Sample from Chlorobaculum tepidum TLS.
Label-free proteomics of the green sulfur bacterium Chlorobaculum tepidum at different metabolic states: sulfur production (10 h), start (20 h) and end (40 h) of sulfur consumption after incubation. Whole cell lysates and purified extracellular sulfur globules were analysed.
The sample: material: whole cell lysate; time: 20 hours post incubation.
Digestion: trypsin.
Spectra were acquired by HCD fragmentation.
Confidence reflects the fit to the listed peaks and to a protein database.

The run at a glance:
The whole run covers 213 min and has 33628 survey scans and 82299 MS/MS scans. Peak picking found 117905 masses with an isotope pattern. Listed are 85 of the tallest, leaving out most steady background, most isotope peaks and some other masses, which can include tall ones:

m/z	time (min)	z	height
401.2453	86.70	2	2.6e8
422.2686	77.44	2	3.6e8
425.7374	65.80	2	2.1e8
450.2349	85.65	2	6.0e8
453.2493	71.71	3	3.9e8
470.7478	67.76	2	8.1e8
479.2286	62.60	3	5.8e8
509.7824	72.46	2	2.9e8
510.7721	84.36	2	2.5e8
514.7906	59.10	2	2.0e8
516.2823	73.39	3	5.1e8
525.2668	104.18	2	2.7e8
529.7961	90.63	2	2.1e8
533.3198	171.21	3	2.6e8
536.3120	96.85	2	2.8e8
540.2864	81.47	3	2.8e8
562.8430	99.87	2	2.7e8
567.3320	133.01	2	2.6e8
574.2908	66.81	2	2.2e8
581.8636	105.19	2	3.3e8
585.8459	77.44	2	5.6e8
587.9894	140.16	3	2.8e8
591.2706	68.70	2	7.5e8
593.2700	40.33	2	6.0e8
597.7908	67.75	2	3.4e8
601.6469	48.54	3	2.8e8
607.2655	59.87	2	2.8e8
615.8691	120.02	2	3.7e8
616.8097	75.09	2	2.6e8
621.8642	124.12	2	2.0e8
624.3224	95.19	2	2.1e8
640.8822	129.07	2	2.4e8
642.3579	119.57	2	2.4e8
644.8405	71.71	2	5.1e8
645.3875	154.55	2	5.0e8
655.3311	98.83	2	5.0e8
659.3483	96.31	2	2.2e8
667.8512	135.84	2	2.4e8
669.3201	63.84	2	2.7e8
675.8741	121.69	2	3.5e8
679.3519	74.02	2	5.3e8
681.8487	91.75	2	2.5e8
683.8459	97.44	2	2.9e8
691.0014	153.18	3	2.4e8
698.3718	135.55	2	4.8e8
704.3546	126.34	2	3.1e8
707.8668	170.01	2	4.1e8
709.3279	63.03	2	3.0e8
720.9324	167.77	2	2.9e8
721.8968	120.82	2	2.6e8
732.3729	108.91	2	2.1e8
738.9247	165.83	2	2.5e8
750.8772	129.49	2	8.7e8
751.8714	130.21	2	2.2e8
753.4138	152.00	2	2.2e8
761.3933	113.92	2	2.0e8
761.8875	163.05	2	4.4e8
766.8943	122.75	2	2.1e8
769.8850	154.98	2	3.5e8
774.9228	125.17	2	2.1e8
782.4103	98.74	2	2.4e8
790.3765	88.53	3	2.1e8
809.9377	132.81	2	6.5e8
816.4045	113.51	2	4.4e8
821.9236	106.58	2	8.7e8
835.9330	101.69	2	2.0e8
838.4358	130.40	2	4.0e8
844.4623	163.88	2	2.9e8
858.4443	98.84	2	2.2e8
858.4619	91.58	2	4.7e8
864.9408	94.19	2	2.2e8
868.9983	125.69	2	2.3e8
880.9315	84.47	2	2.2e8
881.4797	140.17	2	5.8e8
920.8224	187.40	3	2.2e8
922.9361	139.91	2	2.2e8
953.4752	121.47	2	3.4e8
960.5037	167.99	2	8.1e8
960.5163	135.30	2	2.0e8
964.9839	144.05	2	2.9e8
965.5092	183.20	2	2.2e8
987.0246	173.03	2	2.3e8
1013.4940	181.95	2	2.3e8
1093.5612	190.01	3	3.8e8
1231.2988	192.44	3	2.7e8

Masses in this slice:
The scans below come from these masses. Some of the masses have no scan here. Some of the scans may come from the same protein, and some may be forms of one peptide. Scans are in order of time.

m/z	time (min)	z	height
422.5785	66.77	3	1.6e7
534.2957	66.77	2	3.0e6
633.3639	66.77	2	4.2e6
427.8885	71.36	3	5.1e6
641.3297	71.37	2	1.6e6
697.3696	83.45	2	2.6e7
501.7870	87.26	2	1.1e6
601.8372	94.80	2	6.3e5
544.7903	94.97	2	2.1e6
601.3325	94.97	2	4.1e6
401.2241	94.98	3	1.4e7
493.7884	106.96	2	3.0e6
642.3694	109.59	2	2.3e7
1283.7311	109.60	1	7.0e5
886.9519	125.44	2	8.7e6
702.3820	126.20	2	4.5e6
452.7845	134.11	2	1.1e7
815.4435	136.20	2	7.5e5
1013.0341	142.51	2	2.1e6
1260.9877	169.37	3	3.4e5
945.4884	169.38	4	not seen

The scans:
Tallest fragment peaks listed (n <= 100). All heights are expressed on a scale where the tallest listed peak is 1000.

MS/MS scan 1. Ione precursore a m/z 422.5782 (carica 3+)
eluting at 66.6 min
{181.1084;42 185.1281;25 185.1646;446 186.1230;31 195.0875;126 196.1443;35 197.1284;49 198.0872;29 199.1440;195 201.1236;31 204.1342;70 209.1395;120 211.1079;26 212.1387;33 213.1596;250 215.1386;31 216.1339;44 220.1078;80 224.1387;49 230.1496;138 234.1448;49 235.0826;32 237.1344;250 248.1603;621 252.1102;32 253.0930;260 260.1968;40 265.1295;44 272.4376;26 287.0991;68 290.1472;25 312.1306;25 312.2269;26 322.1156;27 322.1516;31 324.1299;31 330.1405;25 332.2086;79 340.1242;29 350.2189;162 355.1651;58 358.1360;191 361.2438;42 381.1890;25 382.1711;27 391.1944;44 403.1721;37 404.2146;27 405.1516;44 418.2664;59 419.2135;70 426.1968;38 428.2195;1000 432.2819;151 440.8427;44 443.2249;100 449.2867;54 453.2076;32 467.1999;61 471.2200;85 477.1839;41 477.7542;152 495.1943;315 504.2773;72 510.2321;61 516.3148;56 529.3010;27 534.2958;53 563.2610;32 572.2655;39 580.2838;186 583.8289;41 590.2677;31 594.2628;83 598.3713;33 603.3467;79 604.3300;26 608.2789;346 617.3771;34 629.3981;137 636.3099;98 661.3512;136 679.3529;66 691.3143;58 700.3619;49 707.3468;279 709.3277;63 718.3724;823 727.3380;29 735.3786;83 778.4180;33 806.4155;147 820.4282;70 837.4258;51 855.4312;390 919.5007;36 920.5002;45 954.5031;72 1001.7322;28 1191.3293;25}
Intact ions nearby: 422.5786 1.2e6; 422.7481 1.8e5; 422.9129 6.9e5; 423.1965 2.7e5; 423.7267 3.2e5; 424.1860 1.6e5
Putative peptide: VVIVHGGGDAITK, 0.99
From: Acetylglutamate kinase (argB, P59297)
Fragment assignments: 199.1440 -> b2 | 230.1496 -> y2-H2O | 248.1603 -> y2 | 252.1102 -> int(HGG) | 287.0991 -> int(GGGD) | 312.2269 -> b3 | 350.2189 -> int(IVH) | 361.2438 -> y3 | 419.2135 -> y9-H2O²⁺ | 428.2195 -> y9²⁺ | 432.2819 -> y4 | 449.2867 -> int(VIVH) | 477.7542 -> y10²⁺ | 529.3010 -> y5-H2O | 534.2958 -> y11²⁺ | 583.8289 -> y12²⁺ | 604.3300 -> y6 | 661.3512 -> y7 | 700.3619 -> y8-H2O | 718.3724 -> y8 | 837.4258 -> y9-H2O | 855.4312 -> y9 | 954.5031 -> y10

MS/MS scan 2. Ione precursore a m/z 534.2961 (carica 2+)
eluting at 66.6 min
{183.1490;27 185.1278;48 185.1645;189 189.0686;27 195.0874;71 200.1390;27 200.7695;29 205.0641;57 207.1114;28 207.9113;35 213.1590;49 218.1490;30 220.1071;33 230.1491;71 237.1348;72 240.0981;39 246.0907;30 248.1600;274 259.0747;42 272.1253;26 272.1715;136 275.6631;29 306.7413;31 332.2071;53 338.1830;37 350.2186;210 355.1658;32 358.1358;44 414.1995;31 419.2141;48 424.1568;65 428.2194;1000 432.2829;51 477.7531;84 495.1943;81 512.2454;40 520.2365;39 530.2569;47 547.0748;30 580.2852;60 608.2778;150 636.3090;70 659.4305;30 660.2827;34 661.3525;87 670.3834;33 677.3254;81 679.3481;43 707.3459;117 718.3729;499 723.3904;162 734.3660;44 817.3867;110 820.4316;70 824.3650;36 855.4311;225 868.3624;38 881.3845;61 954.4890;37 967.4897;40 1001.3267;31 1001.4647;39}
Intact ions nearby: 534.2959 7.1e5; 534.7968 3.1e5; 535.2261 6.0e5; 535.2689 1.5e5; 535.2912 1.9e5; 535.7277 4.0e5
Against scan 1, this peptide measures about 198.14 Da lighter. The two peak together, so the shorter may have broken off the longer in the ion source. Shared peaks include that scan's y2, y4, y7, y8, y9, y9²⁺ and y10²⁺.
Putative peptide: IVHGGGDAITK, 0.99
From: Acetylglutamate kinase (argB, P59297)
Fragment assignments: 185.1278 -> int(AI) | 185.1645 -> a2 | 195.0874 -> int(HG) | 213.1590 -> b2 | 230.1491 -> y2-H2O | 237.1348 -> int(VH) | 248.1600 -> y2 | 332.2071 -> b3-H2O | 350.2186 -> b3 | 419.2141 -> y9-H2O²⁺ | 428.2194 -> y9²⁺ | 432.2829 -> y4 | 477.7531 -> y10²⁺ | 636.3090 -> b7 | 661.3525 -> y7 | 679.3481 -> a8 | 707.3459 -> b8 | 718.3729 -> y8 | 820.4316 -> b9 | 855.4311 -> y9

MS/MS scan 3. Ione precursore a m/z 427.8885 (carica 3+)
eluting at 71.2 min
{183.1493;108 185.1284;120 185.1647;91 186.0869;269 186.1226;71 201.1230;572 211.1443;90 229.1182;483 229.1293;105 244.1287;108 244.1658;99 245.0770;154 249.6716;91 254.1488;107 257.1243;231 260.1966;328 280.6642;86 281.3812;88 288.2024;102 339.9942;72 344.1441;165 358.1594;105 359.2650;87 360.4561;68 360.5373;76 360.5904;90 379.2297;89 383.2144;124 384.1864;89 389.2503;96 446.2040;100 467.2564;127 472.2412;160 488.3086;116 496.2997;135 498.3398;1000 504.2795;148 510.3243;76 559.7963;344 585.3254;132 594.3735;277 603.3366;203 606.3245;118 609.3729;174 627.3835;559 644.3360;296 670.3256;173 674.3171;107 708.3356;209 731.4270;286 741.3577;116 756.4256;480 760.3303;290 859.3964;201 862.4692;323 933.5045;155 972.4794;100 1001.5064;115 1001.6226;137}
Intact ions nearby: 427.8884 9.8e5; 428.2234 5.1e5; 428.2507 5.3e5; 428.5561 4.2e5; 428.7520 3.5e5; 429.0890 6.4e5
Putative peptide: YGGAAMKDEVLK, 0.99
From: Acetylglutamate kinase (argB, P59297)
Fragment assignments: 260.1966 -> y2 | 359.2650 -> y3 | 467.2564 -> y8²⁺ | 488.3086 -> y4 | 559.7963 -> y11²⁺ | 585.3254 -> y5-H2O | 603.3366 -> y5 | 731.4270 -> y6 | 862.4692 -> y7 | 933.5045 -> y8
Further peaks fit a co-eluting peptide: VEEPLIR/2 at m/z 428.25, with 229.1182 -> b2 | 288.2024 -> y2 | 358.1594 -> b3 | 498.3398 -> y4 | 627.3835 -> y5 | 756.4256 -> y6

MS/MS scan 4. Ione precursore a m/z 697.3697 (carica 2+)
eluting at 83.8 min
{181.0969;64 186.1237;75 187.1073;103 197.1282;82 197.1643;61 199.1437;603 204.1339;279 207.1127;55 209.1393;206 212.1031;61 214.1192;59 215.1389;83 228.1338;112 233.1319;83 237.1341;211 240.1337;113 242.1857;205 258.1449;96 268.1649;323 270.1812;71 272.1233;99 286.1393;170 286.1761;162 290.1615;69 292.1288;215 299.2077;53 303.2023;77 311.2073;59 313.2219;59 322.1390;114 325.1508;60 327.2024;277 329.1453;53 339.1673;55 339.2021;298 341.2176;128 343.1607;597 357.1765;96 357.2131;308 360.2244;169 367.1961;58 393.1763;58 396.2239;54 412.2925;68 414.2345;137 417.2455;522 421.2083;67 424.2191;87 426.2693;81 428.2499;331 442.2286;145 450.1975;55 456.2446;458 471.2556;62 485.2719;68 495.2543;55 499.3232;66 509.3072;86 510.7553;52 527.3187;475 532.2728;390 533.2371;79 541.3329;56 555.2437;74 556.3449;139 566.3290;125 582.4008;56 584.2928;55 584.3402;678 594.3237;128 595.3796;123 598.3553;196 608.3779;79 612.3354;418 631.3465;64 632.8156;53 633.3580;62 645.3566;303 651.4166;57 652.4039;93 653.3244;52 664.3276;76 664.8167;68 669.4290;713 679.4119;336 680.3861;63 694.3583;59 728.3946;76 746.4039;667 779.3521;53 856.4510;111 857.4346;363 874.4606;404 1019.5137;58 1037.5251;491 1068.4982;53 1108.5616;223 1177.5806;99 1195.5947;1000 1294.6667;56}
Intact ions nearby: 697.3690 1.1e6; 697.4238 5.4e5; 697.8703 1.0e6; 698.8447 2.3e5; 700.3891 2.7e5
Putative peptide: VVSAYQTLDGGVGK, 0.99
From: Acetylglutamate kinase (argB, P59297)
Fragment assignments: 186.1237 -> y2-H2O | 187.1073 -> y2-NH3 | 197.1282 -> int(TL-H2O) | 199.1437 -> b2 | 204.1339 -> y2 | 214.1192 -> int(GGV) | 215.1389 -> int(TL) | 240.1337 -> int(VSA-H2O) | 258.1449 -> int(VSA) | 268.1649 -> b3-H2O | 286.1393 -> int(LDG) | 286.1761 -> b3 | 292.1288 -> int(YQ) | 303.2023 -> y3 | 322.1390 -> int(SAY) | 329.1453 -> int(DGGV) | 339.2021 -> b4-H2O | 343.1607 -> int(LDGG) | 357.2131 -> b4 | 360.2244 -> y4 | 393.1763 -> int(YQT) | 417.2455 -> y5 | 421.2083 -> int(VSAY) | 450.1975 -> int(SAYQ) | 510.7553 -> y10-NH3²⁺ | 532.2728 -> y6 | 645.3566 -> y7 | 728.3946 -> y8-H2O | 746.4039 -> y8 | 856.4510 -> y9-H2O | 857.4346 -> y9-NH3 | 874.4606 -> y9 | 1019.5137 -> y10-H2O | 1037.5251 -> y10 | 1108.5616 -> y11 | 1177.5806 -> y12-H2O | 1195.5947 -> y12 | 1294.6667 -> y13

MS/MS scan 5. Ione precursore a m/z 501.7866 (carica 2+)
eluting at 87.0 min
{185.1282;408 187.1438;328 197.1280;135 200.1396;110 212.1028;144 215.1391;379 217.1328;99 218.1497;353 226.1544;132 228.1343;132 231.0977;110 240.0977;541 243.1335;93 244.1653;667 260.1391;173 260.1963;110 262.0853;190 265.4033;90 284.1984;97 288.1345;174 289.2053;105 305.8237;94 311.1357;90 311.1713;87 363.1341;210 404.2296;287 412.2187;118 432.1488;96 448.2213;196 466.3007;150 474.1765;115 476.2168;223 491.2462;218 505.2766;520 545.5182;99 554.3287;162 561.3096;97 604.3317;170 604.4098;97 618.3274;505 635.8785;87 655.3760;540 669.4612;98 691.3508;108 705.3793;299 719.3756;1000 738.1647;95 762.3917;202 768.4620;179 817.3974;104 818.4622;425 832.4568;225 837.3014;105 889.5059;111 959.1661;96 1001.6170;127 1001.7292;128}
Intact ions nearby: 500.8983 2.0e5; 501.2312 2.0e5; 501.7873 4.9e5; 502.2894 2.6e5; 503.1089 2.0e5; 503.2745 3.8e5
Putative peptide: GIITGGM(ox)IPK, 0.99
From: Acetylglutamate kinase (argB, P59297)
Fragment assignments: 226.1544 -> y2-H2O | 244.1653 -> y2 | 262.0853 -> int(GGM(ox)) | 284.1984 -> b3 | 363.1341 -> int(TGGM(ox)) | 554.3287 -> y6-CH4SO | 561.3096 -> y5 | 618.3274 -> y6 | 655.3760 -> y7-CH4SO | 719.3756 -> y7 | 768.4620 -> y8-CH4SO | 832.4568 -> y8
Further peaks fit a co-eluting peptide: IALTIAGSEK/2 at m/z 501.79, with 185.1282 -> b2 | 491.2462 -> y5 | 604.3317 -> y6 | 705.3793 -> y7 | 818.4622 -> y8

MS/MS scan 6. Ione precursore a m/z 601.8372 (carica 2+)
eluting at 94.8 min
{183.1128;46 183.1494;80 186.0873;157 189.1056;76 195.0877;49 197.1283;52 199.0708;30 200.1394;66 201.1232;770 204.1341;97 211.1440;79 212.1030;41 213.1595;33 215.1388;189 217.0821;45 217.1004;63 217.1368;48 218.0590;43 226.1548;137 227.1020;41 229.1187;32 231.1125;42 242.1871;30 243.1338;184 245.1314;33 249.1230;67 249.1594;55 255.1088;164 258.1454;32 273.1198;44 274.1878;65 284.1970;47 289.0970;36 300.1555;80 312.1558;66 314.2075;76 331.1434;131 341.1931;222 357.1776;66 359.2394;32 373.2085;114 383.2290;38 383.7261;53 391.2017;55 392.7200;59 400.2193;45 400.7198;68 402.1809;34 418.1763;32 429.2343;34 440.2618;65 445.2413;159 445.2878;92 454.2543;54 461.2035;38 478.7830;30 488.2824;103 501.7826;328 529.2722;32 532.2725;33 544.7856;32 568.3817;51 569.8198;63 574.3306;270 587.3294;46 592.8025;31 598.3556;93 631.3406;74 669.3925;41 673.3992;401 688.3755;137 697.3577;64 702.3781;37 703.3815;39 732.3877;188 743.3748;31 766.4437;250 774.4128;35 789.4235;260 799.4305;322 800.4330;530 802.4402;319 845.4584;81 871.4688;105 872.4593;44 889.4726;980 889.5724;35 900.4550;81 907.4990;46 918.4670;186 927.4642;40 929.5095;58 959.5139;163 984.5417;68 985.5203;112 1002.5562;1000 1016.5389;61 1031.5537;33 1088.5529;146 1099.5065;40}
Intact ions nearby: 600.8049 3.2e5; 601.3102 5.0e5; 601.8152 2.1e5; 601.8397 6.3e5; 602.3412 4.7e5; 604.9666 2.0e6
Putative peptide: LGLETTFVHGK selected as M+1, 0.90
From: Acetylglutamate kinase (argB, P59297)
Fragment assignments: 204.1341 -> y2 | 284.1970 -> b3 | 341.1931 -> y3 | 440.2618 -> y4 | 544.7856 -> y10²⁺ | 587.3294 -> y5 | 688.3755 -> y6 | 789.4235 -> y7 | 900.4550 -> y8-H2O | 918.4670 -> y8 | 1031.5537 -> y9

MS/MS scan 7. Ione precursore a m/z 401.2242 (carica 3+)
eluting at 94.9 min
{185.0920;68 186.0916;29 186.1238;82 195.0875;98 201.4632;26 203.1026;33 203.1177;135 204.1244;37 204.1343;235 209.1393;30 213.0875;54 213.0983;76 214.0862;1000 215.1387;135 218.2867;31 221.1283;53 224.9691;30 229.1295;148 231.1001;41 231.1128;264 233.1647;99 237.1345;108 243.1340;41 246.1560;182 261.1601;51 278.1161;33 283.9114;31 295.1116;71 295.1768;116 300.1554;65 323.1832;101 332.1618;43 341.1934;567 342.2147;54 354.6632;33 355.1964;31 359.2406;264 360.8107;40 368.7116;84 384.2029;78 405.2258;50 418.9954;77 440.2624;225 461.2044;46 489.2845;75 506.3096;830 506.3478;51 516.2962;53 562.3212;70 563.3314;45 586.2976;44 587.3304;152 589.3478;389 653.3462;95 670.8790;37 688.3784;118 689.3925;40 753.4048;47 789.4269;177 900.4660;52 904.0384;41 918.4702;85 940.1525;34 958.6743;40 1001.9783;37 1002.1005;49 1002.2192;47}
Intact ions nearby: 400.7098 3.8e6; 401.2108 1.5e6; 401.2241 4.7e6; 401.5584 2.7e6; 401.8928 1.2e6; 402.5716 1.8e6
Putative peptide: LGLETTFVHGK, 0.99
From: Acetylglutamate kinase (argB, P59297)
Fragment assignments: 186.1238 -> y2-H2O | 204.1343 -> y2 | 300.1554 -> int(GLE) | 323.1832 -> y3-H2O | 341.1934 -> y3 | 384.2029 -> int(FVH) | 440.2624 -> y4 | 587.3304 -> y5 | 688.3784 -> y6 | 789.4269 -> y7 | 900.4660 -> y8-H2O | 918.4702 -> y8

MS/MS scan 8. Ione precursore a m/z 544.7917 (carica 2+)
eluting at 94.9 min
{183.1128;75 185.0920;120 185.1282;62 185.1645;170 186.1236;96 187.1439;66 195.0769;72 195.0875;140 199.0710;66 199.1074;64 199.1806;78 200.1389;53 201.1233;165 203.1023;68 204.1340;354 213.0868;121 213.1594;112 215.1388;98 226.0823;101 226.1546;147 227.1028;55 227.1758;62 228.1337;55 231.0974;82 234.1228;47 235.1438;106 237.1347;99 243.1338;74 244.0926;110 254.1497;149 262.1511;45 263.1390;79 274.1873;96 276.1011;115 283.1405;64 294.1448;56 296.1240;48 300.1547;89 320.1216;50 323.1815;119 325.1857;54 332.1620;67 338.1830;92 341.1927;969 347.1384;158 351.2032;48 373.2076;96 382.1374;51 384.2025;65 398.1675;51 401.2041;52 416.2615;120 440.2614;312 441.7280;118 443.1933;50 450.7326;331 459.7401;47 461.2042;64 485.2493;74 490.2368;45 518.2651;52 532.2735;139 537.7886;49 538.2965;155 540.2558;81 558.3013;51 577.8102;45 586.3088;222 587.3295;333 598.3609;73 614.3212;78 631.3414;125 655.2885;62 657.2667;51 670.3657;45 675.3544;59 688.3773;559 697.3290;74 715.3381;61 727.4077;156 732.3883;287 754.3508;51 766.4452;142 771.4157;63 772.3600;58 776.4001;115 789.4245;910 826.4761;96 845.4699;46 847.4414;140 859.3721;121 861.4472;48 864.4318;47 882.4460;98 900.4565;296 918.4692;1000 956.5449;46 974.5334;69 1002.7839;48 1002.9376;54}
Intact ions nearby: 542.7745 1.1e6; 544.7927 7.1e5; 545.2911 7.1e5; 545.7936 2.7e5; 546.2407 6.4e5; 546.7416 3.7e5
Compared with scan 7, this peptide measures about 113.08 Da lighter. The two peak together, so the shorter may have broken off the longer in the ion source. Recurring here: scan 7's y2, y3, y4, y5, y6, y7 and y8.
Putative peptide: GLETTFVHGK, 0.99
From: Acetylglutamate kinase (argB, P59297)
Fragment assignments: 185.0920 -> int(TT-H2O) | 186.1236 -> y2-H2O | 195.0875 -> int(HG) | 203.1023 -> int(TT) | 204.1340 -> y2 | 213.0868 -> int(ET-H2O) | 215.1388 -> int(LE-CO) | 231.0974 -> int(ET) | 237.1347 -> int(VH) | 243.1338 -> int(LE) | 300.1547 -> b3 | 323.1815 -> y3-H2O | 341.1927 -> y3 | 373.2076 -> a4 | 384.2025 -> int(FVH) | 401.2041 -> b4 | 440.2614 -> y4 | 450.7326 -> y8-H2O²⁺ | 459.7401 -> y8²⁺ | 485.2493 -> int(TFVH) | 587.3295 -> y5 | 670.3657 -> y6-H2O | 688.3773 -> y6 | 771.4157 -> y7-H2O | 789.4245 -> y7 | 900.4565 -> y8-H2O | 918.4692 -> y8

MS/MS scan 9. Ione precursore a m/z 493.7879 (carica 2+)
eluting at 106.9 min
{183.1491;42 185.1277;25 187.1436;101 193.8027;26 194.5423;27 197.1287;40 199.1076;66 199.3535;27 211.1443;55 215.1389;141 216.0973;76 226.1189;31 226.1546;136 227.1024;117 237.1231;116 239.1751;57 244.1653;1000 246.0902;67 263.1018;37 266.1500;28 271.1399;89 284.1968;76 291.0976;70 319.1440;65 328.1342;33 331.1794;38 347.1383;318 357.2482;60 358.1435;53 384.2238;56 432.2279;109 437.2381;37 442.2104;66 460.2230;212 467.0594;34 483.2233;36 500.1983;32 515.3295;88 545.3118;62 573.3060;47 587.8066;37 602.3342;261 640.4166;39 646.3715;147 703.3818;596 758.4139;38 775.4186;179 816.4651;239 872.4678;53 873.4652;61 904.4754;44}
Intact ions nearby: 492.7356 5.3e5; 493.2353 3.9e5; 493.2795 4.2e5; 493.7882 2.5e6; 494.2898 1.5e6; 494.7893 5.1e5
Against scan 5, this peptide measures about 16.00 Da lighter. Shared peaks include that scan's b3 and y2. Moved by the same mass: scan 5's y5 to 545.3118, y6 to 602.3342, y7 to 703.3818, y8 to 816.4651.
Putative peptide: GIITGGMIPK, 0.99
From: Acetylglutamate kinase (argB, P59297)
Fragment assignments: 187.1436 -> int(IT-CO) | 197.1287 -> int(IT-H2O) | 215.1389 -> int(IT) | 216.0973 -> int(TGG) | 226.1546 -> y2-H2O | 244.1653 -> y2 | 246.0902 -> int(GGM) | 284.1968 -> b3 | 347.1383 -> int(TGGM) | 357.2482 -> y3 | 545.3118 -> y5 | 602.3342 -> y6 | 703.3818 -> y7 | 816.4651 -> y8
Further peaks fit a co-eluting peptide: LPEMLLNR/2 at m/z 493.28, with 211.1443 -> b2 | 515.3295 -> y4 | 646.3715 -> y5 | 775.4186 -> y6 | 872.4678 -> y7

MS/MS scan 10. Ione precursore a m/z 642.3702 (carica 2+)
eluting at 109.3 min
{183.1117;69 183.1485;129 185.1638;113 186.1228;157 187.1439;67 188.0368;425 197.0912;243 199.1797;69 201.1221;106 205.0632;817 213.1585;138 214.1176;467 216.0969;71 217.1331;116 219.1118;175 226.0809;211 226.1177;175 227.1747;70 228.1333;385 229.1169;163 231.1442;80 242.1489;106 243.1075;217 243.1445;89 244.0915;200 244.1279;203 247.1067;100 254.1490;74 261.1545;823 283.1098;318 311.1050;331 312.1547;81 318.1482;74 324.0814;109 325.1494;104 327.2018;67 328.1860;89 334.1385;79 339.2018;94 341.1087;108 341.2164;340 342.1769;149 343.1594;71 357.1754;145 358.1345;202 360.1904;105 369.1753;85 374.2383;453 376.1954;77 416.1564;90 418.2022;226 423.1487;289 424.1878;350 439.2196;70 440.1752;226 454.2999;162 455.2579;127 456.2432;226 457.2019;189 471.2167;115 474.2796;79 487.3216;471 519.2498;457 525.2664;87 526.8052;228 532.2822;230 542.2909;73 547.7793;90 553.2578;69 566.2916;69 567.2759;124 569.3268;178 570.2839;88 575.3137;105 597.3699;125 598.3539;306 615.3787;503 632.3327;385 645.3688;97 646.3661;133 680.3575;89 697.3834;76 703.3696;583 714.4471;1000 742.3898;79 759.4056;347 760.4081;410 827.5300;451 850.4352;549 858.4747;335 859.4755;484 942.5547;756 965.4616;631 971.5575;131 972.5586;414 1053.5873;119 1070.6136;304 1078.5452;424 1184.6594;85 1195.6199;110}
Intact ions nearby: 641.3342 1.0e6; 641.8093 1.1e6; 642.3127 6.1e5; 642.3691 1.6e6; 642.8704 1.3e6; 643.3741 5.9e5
Putative peptide: VNQDIVQLINK, 0.99
From: Acetylglutamate kinase (argB, P59297)
Fragment assignments: 186.1228 -> a2 | 197.0912 -> b2-NH3 | 214.1176 -> b2 | 243.1445 -> y2-H2O | 244.1279 -> y2-NH3 | 261.1545 -> y2 | 325.1494 -> b3-NH3 | 328.1860 -> int(DIV) | 341.2164 -> int(IVQ) | 342.1769 -> b3 | 357.1754 -> int(QDI) | 358.1345 -> int(NQD) | 374.2383 -> y3 | 440.1752 -> b4-NH3 | 454.2999 -> int(IVQL) | 456.2432 -> int(QDIV) | 457.2019 -> b4 | 471.2167 -> int(NQDI) | 487.3216 -> y4 | 526.8052 -> y9-H2O²⁺ | 542.2909 -> a5 | 553.2578 -> b5-NH3 | 570.2839 -> b5 | 598.3539 -> y5-NH3 | 615.3787 -> y5 | 714.4471 -> y6 | 827.5300 -> y7 | 942.5547 -> y8 | 1053.5873 -> y9-NH3 | 1070.6136 -> y9 | 1184.6594 -> y10
Further peaks fit a co-eluting peptide: GM(ox)IDFAITGADR/2 at m/z 641.81, with 205.0632 -> b2 | 318.1482 -> b3 | 418.2022 -> y4 | 519.2498 -> y5 | 632.3327 -> y6 | 703.3696 -> y7 | 850.4352 -> y8 | 965.4616 -> y9 | 1078.5452 -> y10

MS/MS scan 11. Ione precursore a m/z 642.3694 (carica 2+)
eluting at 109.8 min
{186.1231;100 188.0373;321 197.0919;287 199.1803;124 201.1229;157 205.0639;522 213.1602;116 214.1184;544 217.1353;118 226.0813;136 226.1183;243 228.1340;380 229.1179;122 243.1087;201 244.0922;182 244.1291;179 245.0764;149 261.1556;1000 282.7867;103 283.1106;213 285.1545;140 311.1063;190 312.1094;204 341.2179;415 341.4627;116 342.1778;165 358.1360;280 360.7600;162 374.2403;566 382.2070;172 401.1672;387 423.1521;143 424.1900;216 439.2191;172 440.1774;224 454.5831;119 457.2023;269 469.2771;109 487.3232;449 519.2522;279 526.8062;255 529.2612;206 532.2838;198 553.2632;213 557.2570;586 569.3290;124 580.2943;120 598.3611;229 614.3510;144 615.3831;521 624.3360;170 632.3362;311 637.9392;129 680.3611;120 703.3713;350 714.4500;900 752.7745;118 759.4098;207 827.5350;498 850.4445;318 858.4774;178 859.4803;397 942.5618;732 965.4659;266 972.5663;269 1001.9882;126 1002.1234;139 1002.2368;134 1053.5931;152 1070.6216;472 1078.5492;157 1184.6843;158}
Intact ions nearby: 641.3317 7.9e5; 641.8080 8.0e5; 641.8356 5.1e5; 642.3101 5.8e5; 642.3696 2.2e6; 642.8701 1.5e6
The same precursor as scan 10. Recurring here: scan 10's y2, y3, y4, y5, y6, y7, y8 and y9.
Putative peptide: VNQDIVQLINK, 0.99
From: Acetylglutamate kinase (argB, P59297)
Fragment assignments: 186.1231 -> a2 | 197.0919 -> b2-NH3 | 201.1229 -> int(DI-CO) | 213.1602 -> int(IV) | 214.1184 -> b2 | 228.1340 -> int(VQ) | 229.1179 -> int(DI) | 243.1087 -> int(NQ) | 244.0922 -> int(QD) | 244.1291 -> y2-NH3 | 261.1556 -> y2 | 341.2179 -> int(IVQ) | 342.1778 -> b3 | 358.1360 -> int(NQD) | 374.2403 -> y3 | 440.1774 -> b4-NH3 | 457.2023 -> b4 | 469.2771 -> int(QLIN) | 487.3232 -> y4 | 526.8062 -> y9-H2O²⁺ | 553.2632 -> b5-NH3 | 598.3611 -> y5-NH3 | 615.3831 -> y5 | 714.4500 -> y6 | 827.5350 -> y7 | 942.5618 -> y8 | 1053.5931 -> y9-NH3 | 1070.6216 -> y9
Further peaks fit a co-eluting peptide: M(ox)YLVNLGVSGGR/2 at m/z 641.34, with 311.1063 -> b2 | 424.1900 -> b3 | 532.2838 -> y6 | 759.4098 -> y8 | 858.4774 -> y9

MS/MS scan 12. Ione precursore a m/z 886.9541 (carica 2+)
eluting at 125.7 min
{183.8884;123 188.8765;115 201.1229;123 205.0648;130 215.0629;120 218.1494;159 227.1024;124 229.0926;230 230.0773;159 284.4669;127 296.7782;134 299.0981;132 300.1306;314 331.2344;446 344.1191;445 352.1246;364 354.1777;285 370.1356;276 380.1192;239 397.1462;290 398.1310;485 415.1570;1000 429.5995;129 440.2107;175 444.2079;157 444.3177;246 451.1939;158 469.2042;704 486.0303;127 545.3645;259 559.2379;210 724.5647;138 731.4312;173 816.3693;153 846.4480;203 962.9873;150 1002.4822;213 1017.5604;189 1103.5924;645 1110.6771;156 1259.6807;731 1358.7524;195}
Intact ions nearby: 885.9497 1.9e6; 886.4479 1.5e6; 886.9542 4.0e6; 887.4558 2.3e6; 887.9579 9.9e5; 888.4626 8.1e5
Putative peptide: DGGNAVGVSGLDADTILAK, 0.99
From: Acetylglutamate kinase (argB, P59297)
Fragment assignments: 201.1229 -> y2-NH3 | 218.1494 -> y2 | 229.0926 -> int(GGN) | 230.0773 -> b3 | 300.1306 -> int(GGNA) | 331.2344 -> y3 | 344.1191 -> b4 | 397.1462 -> b5-H2O | 398.1310 -> b5-NH3 | 415.1570 -> b5 | 444.3177 -> y4 | 545.3645 -> y5 | 731.4312 -> y7 | 846.4480 -> y8 | 1103.5924 -> y11 | 1259.6807 -> y13 | 1358.7524 -> y14

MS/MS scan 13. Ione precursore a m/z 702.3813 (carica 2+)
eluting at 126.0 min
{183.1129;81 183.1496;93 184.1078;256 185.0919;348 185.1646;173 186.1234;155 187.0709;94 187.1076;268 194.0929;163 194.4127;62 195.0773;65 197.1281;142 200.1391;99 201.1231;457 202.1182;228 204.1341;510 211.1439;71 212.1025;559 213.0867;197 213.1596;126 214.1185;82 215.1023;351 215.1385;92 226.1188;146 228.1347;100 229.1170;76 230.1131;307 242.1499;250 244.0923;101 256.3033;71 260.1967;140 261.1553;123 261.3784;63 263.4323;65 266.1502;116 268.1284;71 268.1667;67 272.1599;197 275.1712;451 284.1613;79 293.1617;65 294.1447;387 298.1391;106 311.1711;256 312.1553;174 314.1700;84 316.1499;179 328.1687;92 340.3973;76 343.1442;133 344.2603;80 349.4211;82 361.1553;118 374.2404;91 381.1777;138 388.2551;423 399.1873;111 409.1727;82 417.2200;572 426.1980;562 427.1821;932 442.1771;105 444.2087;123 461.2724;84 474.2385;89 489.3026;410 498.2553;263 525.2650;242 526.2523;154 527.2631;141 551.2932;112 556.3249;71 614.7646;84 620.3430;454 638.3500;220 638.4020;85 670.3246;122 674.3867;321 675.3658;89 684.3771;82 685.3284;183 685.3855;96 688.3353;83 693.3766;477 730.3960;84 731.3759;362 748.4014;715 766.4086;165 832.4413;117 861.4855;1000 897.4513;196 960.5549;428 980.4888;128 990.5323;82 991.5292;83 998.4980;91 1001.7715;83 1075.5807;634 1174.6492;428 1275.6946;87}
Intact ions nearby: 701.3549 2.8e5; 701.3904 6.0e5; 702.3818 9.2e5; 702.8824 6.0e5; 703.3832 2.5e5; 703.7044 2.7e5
Putative peptide: QTVDVIQMTLAGK, 0.99
From: Acetylglutamate kinase (argB, P59297)
Fragment assignments: 183.1129 -> int(TV-H2O) | 185.1646 -> int(VI-CO) | 186.1234 -> y2-H2O | 187.1076 -> y2-NH3 | 197.1281 -> int(TL-H2O) | 201.1231 -> int(TV) | 202.1182 -> a2 | 204.1341 -> y2 | 212.1025 -> b2-H2O | 213.0867 -> b2-NH3 | 213.1596 -> int(VI) | 215.1023 -> int(VD) | 215.1385 -> int(TL) | 230.1131 -> b2 | 242.1499 -> int(IQ) | 275.1712 -> y3 | 298.1391 -> int(TVD-H2O) | 311.1711 -> b3-H2O | 312.1553 -> b3-NH3 | 314.1700 -> int(VDV) | 316.1499 -> int(TVD) | 343.1442 -> int(QMT-H2O) | 361.1553 -> int(QMT) | 388.2551 -> y4 | 426.1980 -> b4-H2O | 427.1821 -> b4-NH3 | 444.2087 -> b4 | 474.2385 -> int(IQMT) | 489.3026 -> y5 | 525.2650 -> b5-H2O | 526.2523 -> b5-NH3 | 620.3430 -> y6 | 638.3500 -> y12²⁺ | 693.3766 -> parent-H2O²⁺ | 730.3960 -> y7-H2O | 731.3759 -> y7-NH3 | 748.4014 -> y7 | 766.4086 -> b7-H2O | 861.4855 -> y8 | 897.4513 -> b8-H2O | 960.5549 -> y9 | 998.4980 -> b9-H2O | 1075.5807 -> y10 | 1174.6492 -> y11 | 1275.6946 -> y12

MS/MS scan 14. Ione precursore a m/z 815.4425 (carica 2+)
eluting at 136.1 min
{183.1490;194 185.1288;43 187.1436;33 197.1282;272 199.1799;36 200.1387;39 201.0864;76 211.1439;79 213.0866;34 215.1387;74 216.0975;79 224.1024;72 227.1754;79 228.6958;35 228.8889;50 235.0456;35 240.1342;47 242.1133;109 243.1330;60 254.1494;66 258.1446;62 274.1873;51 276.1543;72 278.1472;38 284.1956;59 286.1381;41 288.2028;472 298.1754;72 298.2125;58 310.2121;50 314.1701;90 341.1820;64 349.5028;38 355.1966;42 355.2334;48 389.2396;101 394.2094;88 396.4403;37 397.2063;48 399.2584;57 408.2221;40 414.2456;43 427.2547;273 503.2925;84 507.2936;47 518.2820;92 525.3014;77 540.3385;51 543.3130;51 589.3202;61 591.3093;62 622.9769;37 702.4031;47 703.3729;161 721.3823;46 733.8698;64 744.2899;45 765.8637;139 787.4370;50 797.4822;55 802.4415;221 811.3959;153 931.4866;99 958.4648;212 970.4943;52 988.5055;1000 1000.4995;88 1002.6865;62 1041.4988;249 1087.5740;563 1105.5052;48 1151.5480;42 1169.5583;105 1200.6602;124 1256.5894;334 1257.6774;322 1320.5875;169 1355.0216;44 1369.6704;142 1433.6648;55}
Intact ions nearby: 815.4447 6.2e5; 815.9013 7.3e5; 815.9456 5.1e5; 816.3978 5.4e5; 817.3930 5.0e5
Putative peptide: ASTLGLVGEVAEINTR, 0.99
From: Acetylglutamate kinase (argB, P59297)
Fragment assignments: 242.1133 -> b3-H2O | 284.1956 -> int(LGL) | 286.1381 -> int(VGE) | 314.1701 -> int(AEI) | 355.1966 -> b4-H2O | 503.2925 -> y4 | 525.3014 -> b6-H2O | 543.3130 -> b6 | 703.3729 -> y6 | 802.4415 -> y7 | 931.4866 -> y8 | 970.4943 -> y9-H2O | 988.5055 -> y9 | 1087.5740 -> y10 | 1200.6602 -> y11 | 1257.6774 -> y12

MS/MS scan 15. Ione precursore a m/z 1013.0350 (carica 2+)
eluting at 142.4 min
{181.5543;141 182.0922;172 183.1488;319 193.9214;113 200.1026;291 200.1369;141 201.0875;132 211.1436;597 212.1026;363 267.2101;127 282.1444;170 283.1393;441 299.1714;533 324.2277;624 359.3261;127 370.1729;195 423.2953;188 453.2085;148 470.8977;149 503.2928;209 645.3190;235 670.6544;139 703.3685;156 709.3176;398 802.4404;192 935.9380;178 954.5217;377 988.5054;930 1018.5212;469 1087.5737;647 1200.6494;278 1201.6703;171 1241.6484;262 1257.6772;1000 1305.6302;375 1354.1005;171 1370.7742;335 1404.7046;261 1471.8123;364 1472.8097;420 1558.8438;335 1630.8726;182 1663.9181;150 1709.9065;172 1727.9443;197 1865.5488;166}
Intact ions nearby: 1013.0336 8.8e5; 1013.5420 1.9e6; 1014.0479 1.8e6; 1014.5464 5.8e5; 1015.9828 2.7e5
Against scan 14, this peptide measures about 395.18 Da heavier. The peaks in common include scan 14's y4, y6, y7, y9, y10, y11 and y12.
Putative peptide: PSPNASTLGLVGEVAEINTR, 0.99
From: Acetylglutamate kinase (argB, P59297)
Fragment assignments: 282.1444 -> b3 | 283.1393 -> int(PNA) | 370.1729 -> int(SPNA) | 503.2928 -> y4 | 703.3685 -> y6 | 802.4404 -> y7 | 988.5054 -> y9 | 1087.5737 -> y10 | 1200.6494 -> y11 | 1257.6772 -> y12 | 1471.8123 -> y14 | 1472.8097 -> y14+i | 1558.8438 -> y15

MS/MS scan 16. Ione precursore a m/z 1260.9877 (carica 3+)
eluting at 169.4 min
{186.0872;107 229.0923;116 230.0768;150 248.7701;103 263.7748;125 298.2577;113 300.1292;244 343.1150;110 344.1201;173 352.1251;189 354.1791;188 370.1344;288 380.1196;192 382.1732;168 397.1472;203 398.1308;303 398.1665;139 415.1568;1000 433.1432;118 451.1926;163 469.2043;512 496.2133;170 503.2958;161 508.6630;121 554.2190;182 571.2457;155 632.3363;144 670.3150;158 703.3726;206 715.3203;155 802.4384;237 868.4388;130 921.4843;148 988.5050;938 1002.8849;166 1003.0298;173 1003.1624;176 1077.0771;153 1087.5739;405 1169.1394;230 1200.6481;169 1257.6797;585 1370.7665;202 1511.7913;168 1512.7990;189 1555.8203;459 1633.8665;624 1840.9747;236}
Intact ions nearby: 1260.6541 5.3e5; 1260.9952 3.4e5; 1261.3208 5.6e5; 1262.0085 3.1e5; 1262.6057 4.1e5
Putative peptide: DGGNAVGVSGLDADTILAKPSPNASTLGLVGEVAEINTR selected as M+2, 0.75 or DGGNAVGVSGLDADTILAKPSPN(deam)ASTLGLVGEVAEINTR selected as M+1, 0.15
Either deamidation, or the instrument picked a heavier isotope.
From: Acetylglutamate kinase (argB, P59297)
Fragment assignments, assuming the first: 186.0872 -> int(NA) | 229.0923 -> int(GGN) | 230.0768 -> b3 | 300.1292 -> int(GGNA) | 344.1201 -> b4 | 397.1472 -> b5-H2O | 398.1308 -> b5-NH3 | 415.1568 -> b5 | 496.2133 -> b6-H2O | 503.2958 -> y4 | 554.2190 -> b7-NH3 | 571.2457 -> b7 | 632.3363 -> y5 | 670.3150 -> b8 | 703.3726 -> y6 | 802.4384 -> y7 | 988.5050 -> y9 | 1077.0771 -> y21²⁺ | 1087.5739 -> y10 | 1169.1394 -> y23²⁺ | 1200.6481 -> y11 | 1257.6797 -> y12 | 1370.7665 -> y13 | 1840.9747 -> y18

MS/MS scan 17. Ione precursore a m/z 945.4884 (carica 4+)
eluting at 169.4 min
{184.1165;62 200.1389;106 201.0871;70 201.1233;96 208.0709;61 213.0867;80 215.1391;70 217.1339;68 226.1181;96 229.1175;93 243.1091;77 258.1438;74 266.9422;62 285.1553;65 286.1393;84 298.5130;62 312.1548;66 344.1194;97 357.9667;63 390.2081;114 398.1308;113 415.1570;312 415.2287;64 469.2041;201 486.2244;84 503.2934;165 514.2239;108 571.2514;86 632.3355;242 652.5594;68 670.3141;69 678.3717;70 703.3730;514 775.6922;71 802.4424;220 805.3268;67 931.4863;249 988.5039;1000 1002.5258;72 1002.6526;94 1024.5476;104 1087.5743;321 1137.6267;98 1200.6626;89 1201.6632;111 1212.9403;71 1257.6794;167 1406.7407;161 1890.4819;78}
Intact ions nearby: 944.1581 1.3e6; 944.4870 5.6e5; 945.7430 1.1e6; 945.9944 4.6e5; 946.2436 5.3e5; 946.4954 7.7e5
Compared with scan 15, the neutral mass is about 1753.87 Da heavier. Recurring here: that scan's y4, y6, y7, y9, y10, y11 and y12.
Putative peptide: DGGNAVGVSGLDADTILAKPSPNASTLGLVGEVAEINTR, 0.90
From: Acetylglutamate kinase (argB, P59297)
Fragment assignments: 200.1389 -> int(AK) | 201.0871 -> int(AE) | 201.1233 -> int(LD-CO) | 215.1391 -> int(TI) | 229.1175 -> int(LD) | 243.1091 -> int(GNA) | 258.1438 -> int(SGL) | 285.1553 -> int(NAV) | 286.1393 -> int(GLD) | 344.1194 -> b4 | 390.2081 -> y3 | 398.1308 -> b5-NH3 | 415.1570 -> b5 | 503.2934 -> y4 | 514.2239 -> b6 | 571.2514 -> b7 | 632.3355 -> y5 | 670.3141 -> b8 | 703.3730 -> y6 | 802.4424 -> y7 | 931.4863 -> y8 | 988.5039 -> y9 | 1087.5743 -> y10 | 1200.6626 -> y11 | 1201.6632 -> y11+i | 1257.6794 -> y12

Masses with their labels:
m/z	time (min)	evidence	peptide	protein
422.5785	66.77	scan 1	VVIVHGGGDAITK	argB
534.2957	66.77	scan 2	IVHGGGDAITK	argB
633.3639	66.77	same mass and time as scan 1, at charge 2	VVIVHGGGDAITK	argB
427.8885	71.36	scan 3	YGGAAMKDEVLK	argB
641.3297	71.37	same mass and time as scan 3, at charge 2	YGGAAMKDEVLK	argB
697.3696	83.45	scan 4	VVSAYQTLDGGVGK	argB
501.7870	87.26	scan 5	GIITGGM(ox)IPK	argB
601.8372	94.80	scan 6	LGLETTFVHGK selected as M+1	argB
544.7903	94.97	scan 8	GLETTFVHGK	argB
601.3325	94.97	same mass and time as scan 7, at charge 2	LGLETTFVHGK	argB
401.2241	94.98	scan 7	LGLETTFVHGK	argB
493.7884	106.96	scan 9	GIITGGMIPK	argB
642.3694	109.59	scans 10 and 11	VNQDIVQLINK	argB
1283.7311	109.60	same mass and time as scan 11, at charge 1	VNQDIVQLINK	argB
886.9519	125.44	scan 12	DGGNAVGVSGLDADTILAK	argB
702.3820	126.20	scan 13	QTVDVIQMTLAGK	argB
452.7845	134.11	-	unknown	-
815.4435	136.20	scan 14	ASTLGLVGEVAEINTR	argB
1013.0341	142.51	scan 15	PSPNASTLGLVGEVAEINTR	argB
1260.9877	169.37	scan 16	DGGNAVGVSGLDADTILAKPSPNASTLGLVGEVAEINTR selected as M+2 (uncertain)	argB
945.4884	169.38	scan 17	DGGNAVGVSGLDADTILAKPSPNASTLGLVGEVAEINTR	argB

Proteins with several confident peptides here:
- Scans 1, 2, 3, 4, 5, 6, 7, 8, 9, 10, 11, 12, 13, 14, 15, 16 and 17: 13 peptides of Acetylglutamate kinase (argB, P59297). These scans cover residues 21-32, 49-61, 66-76, 82-144 and 221-244 of its 285 residues.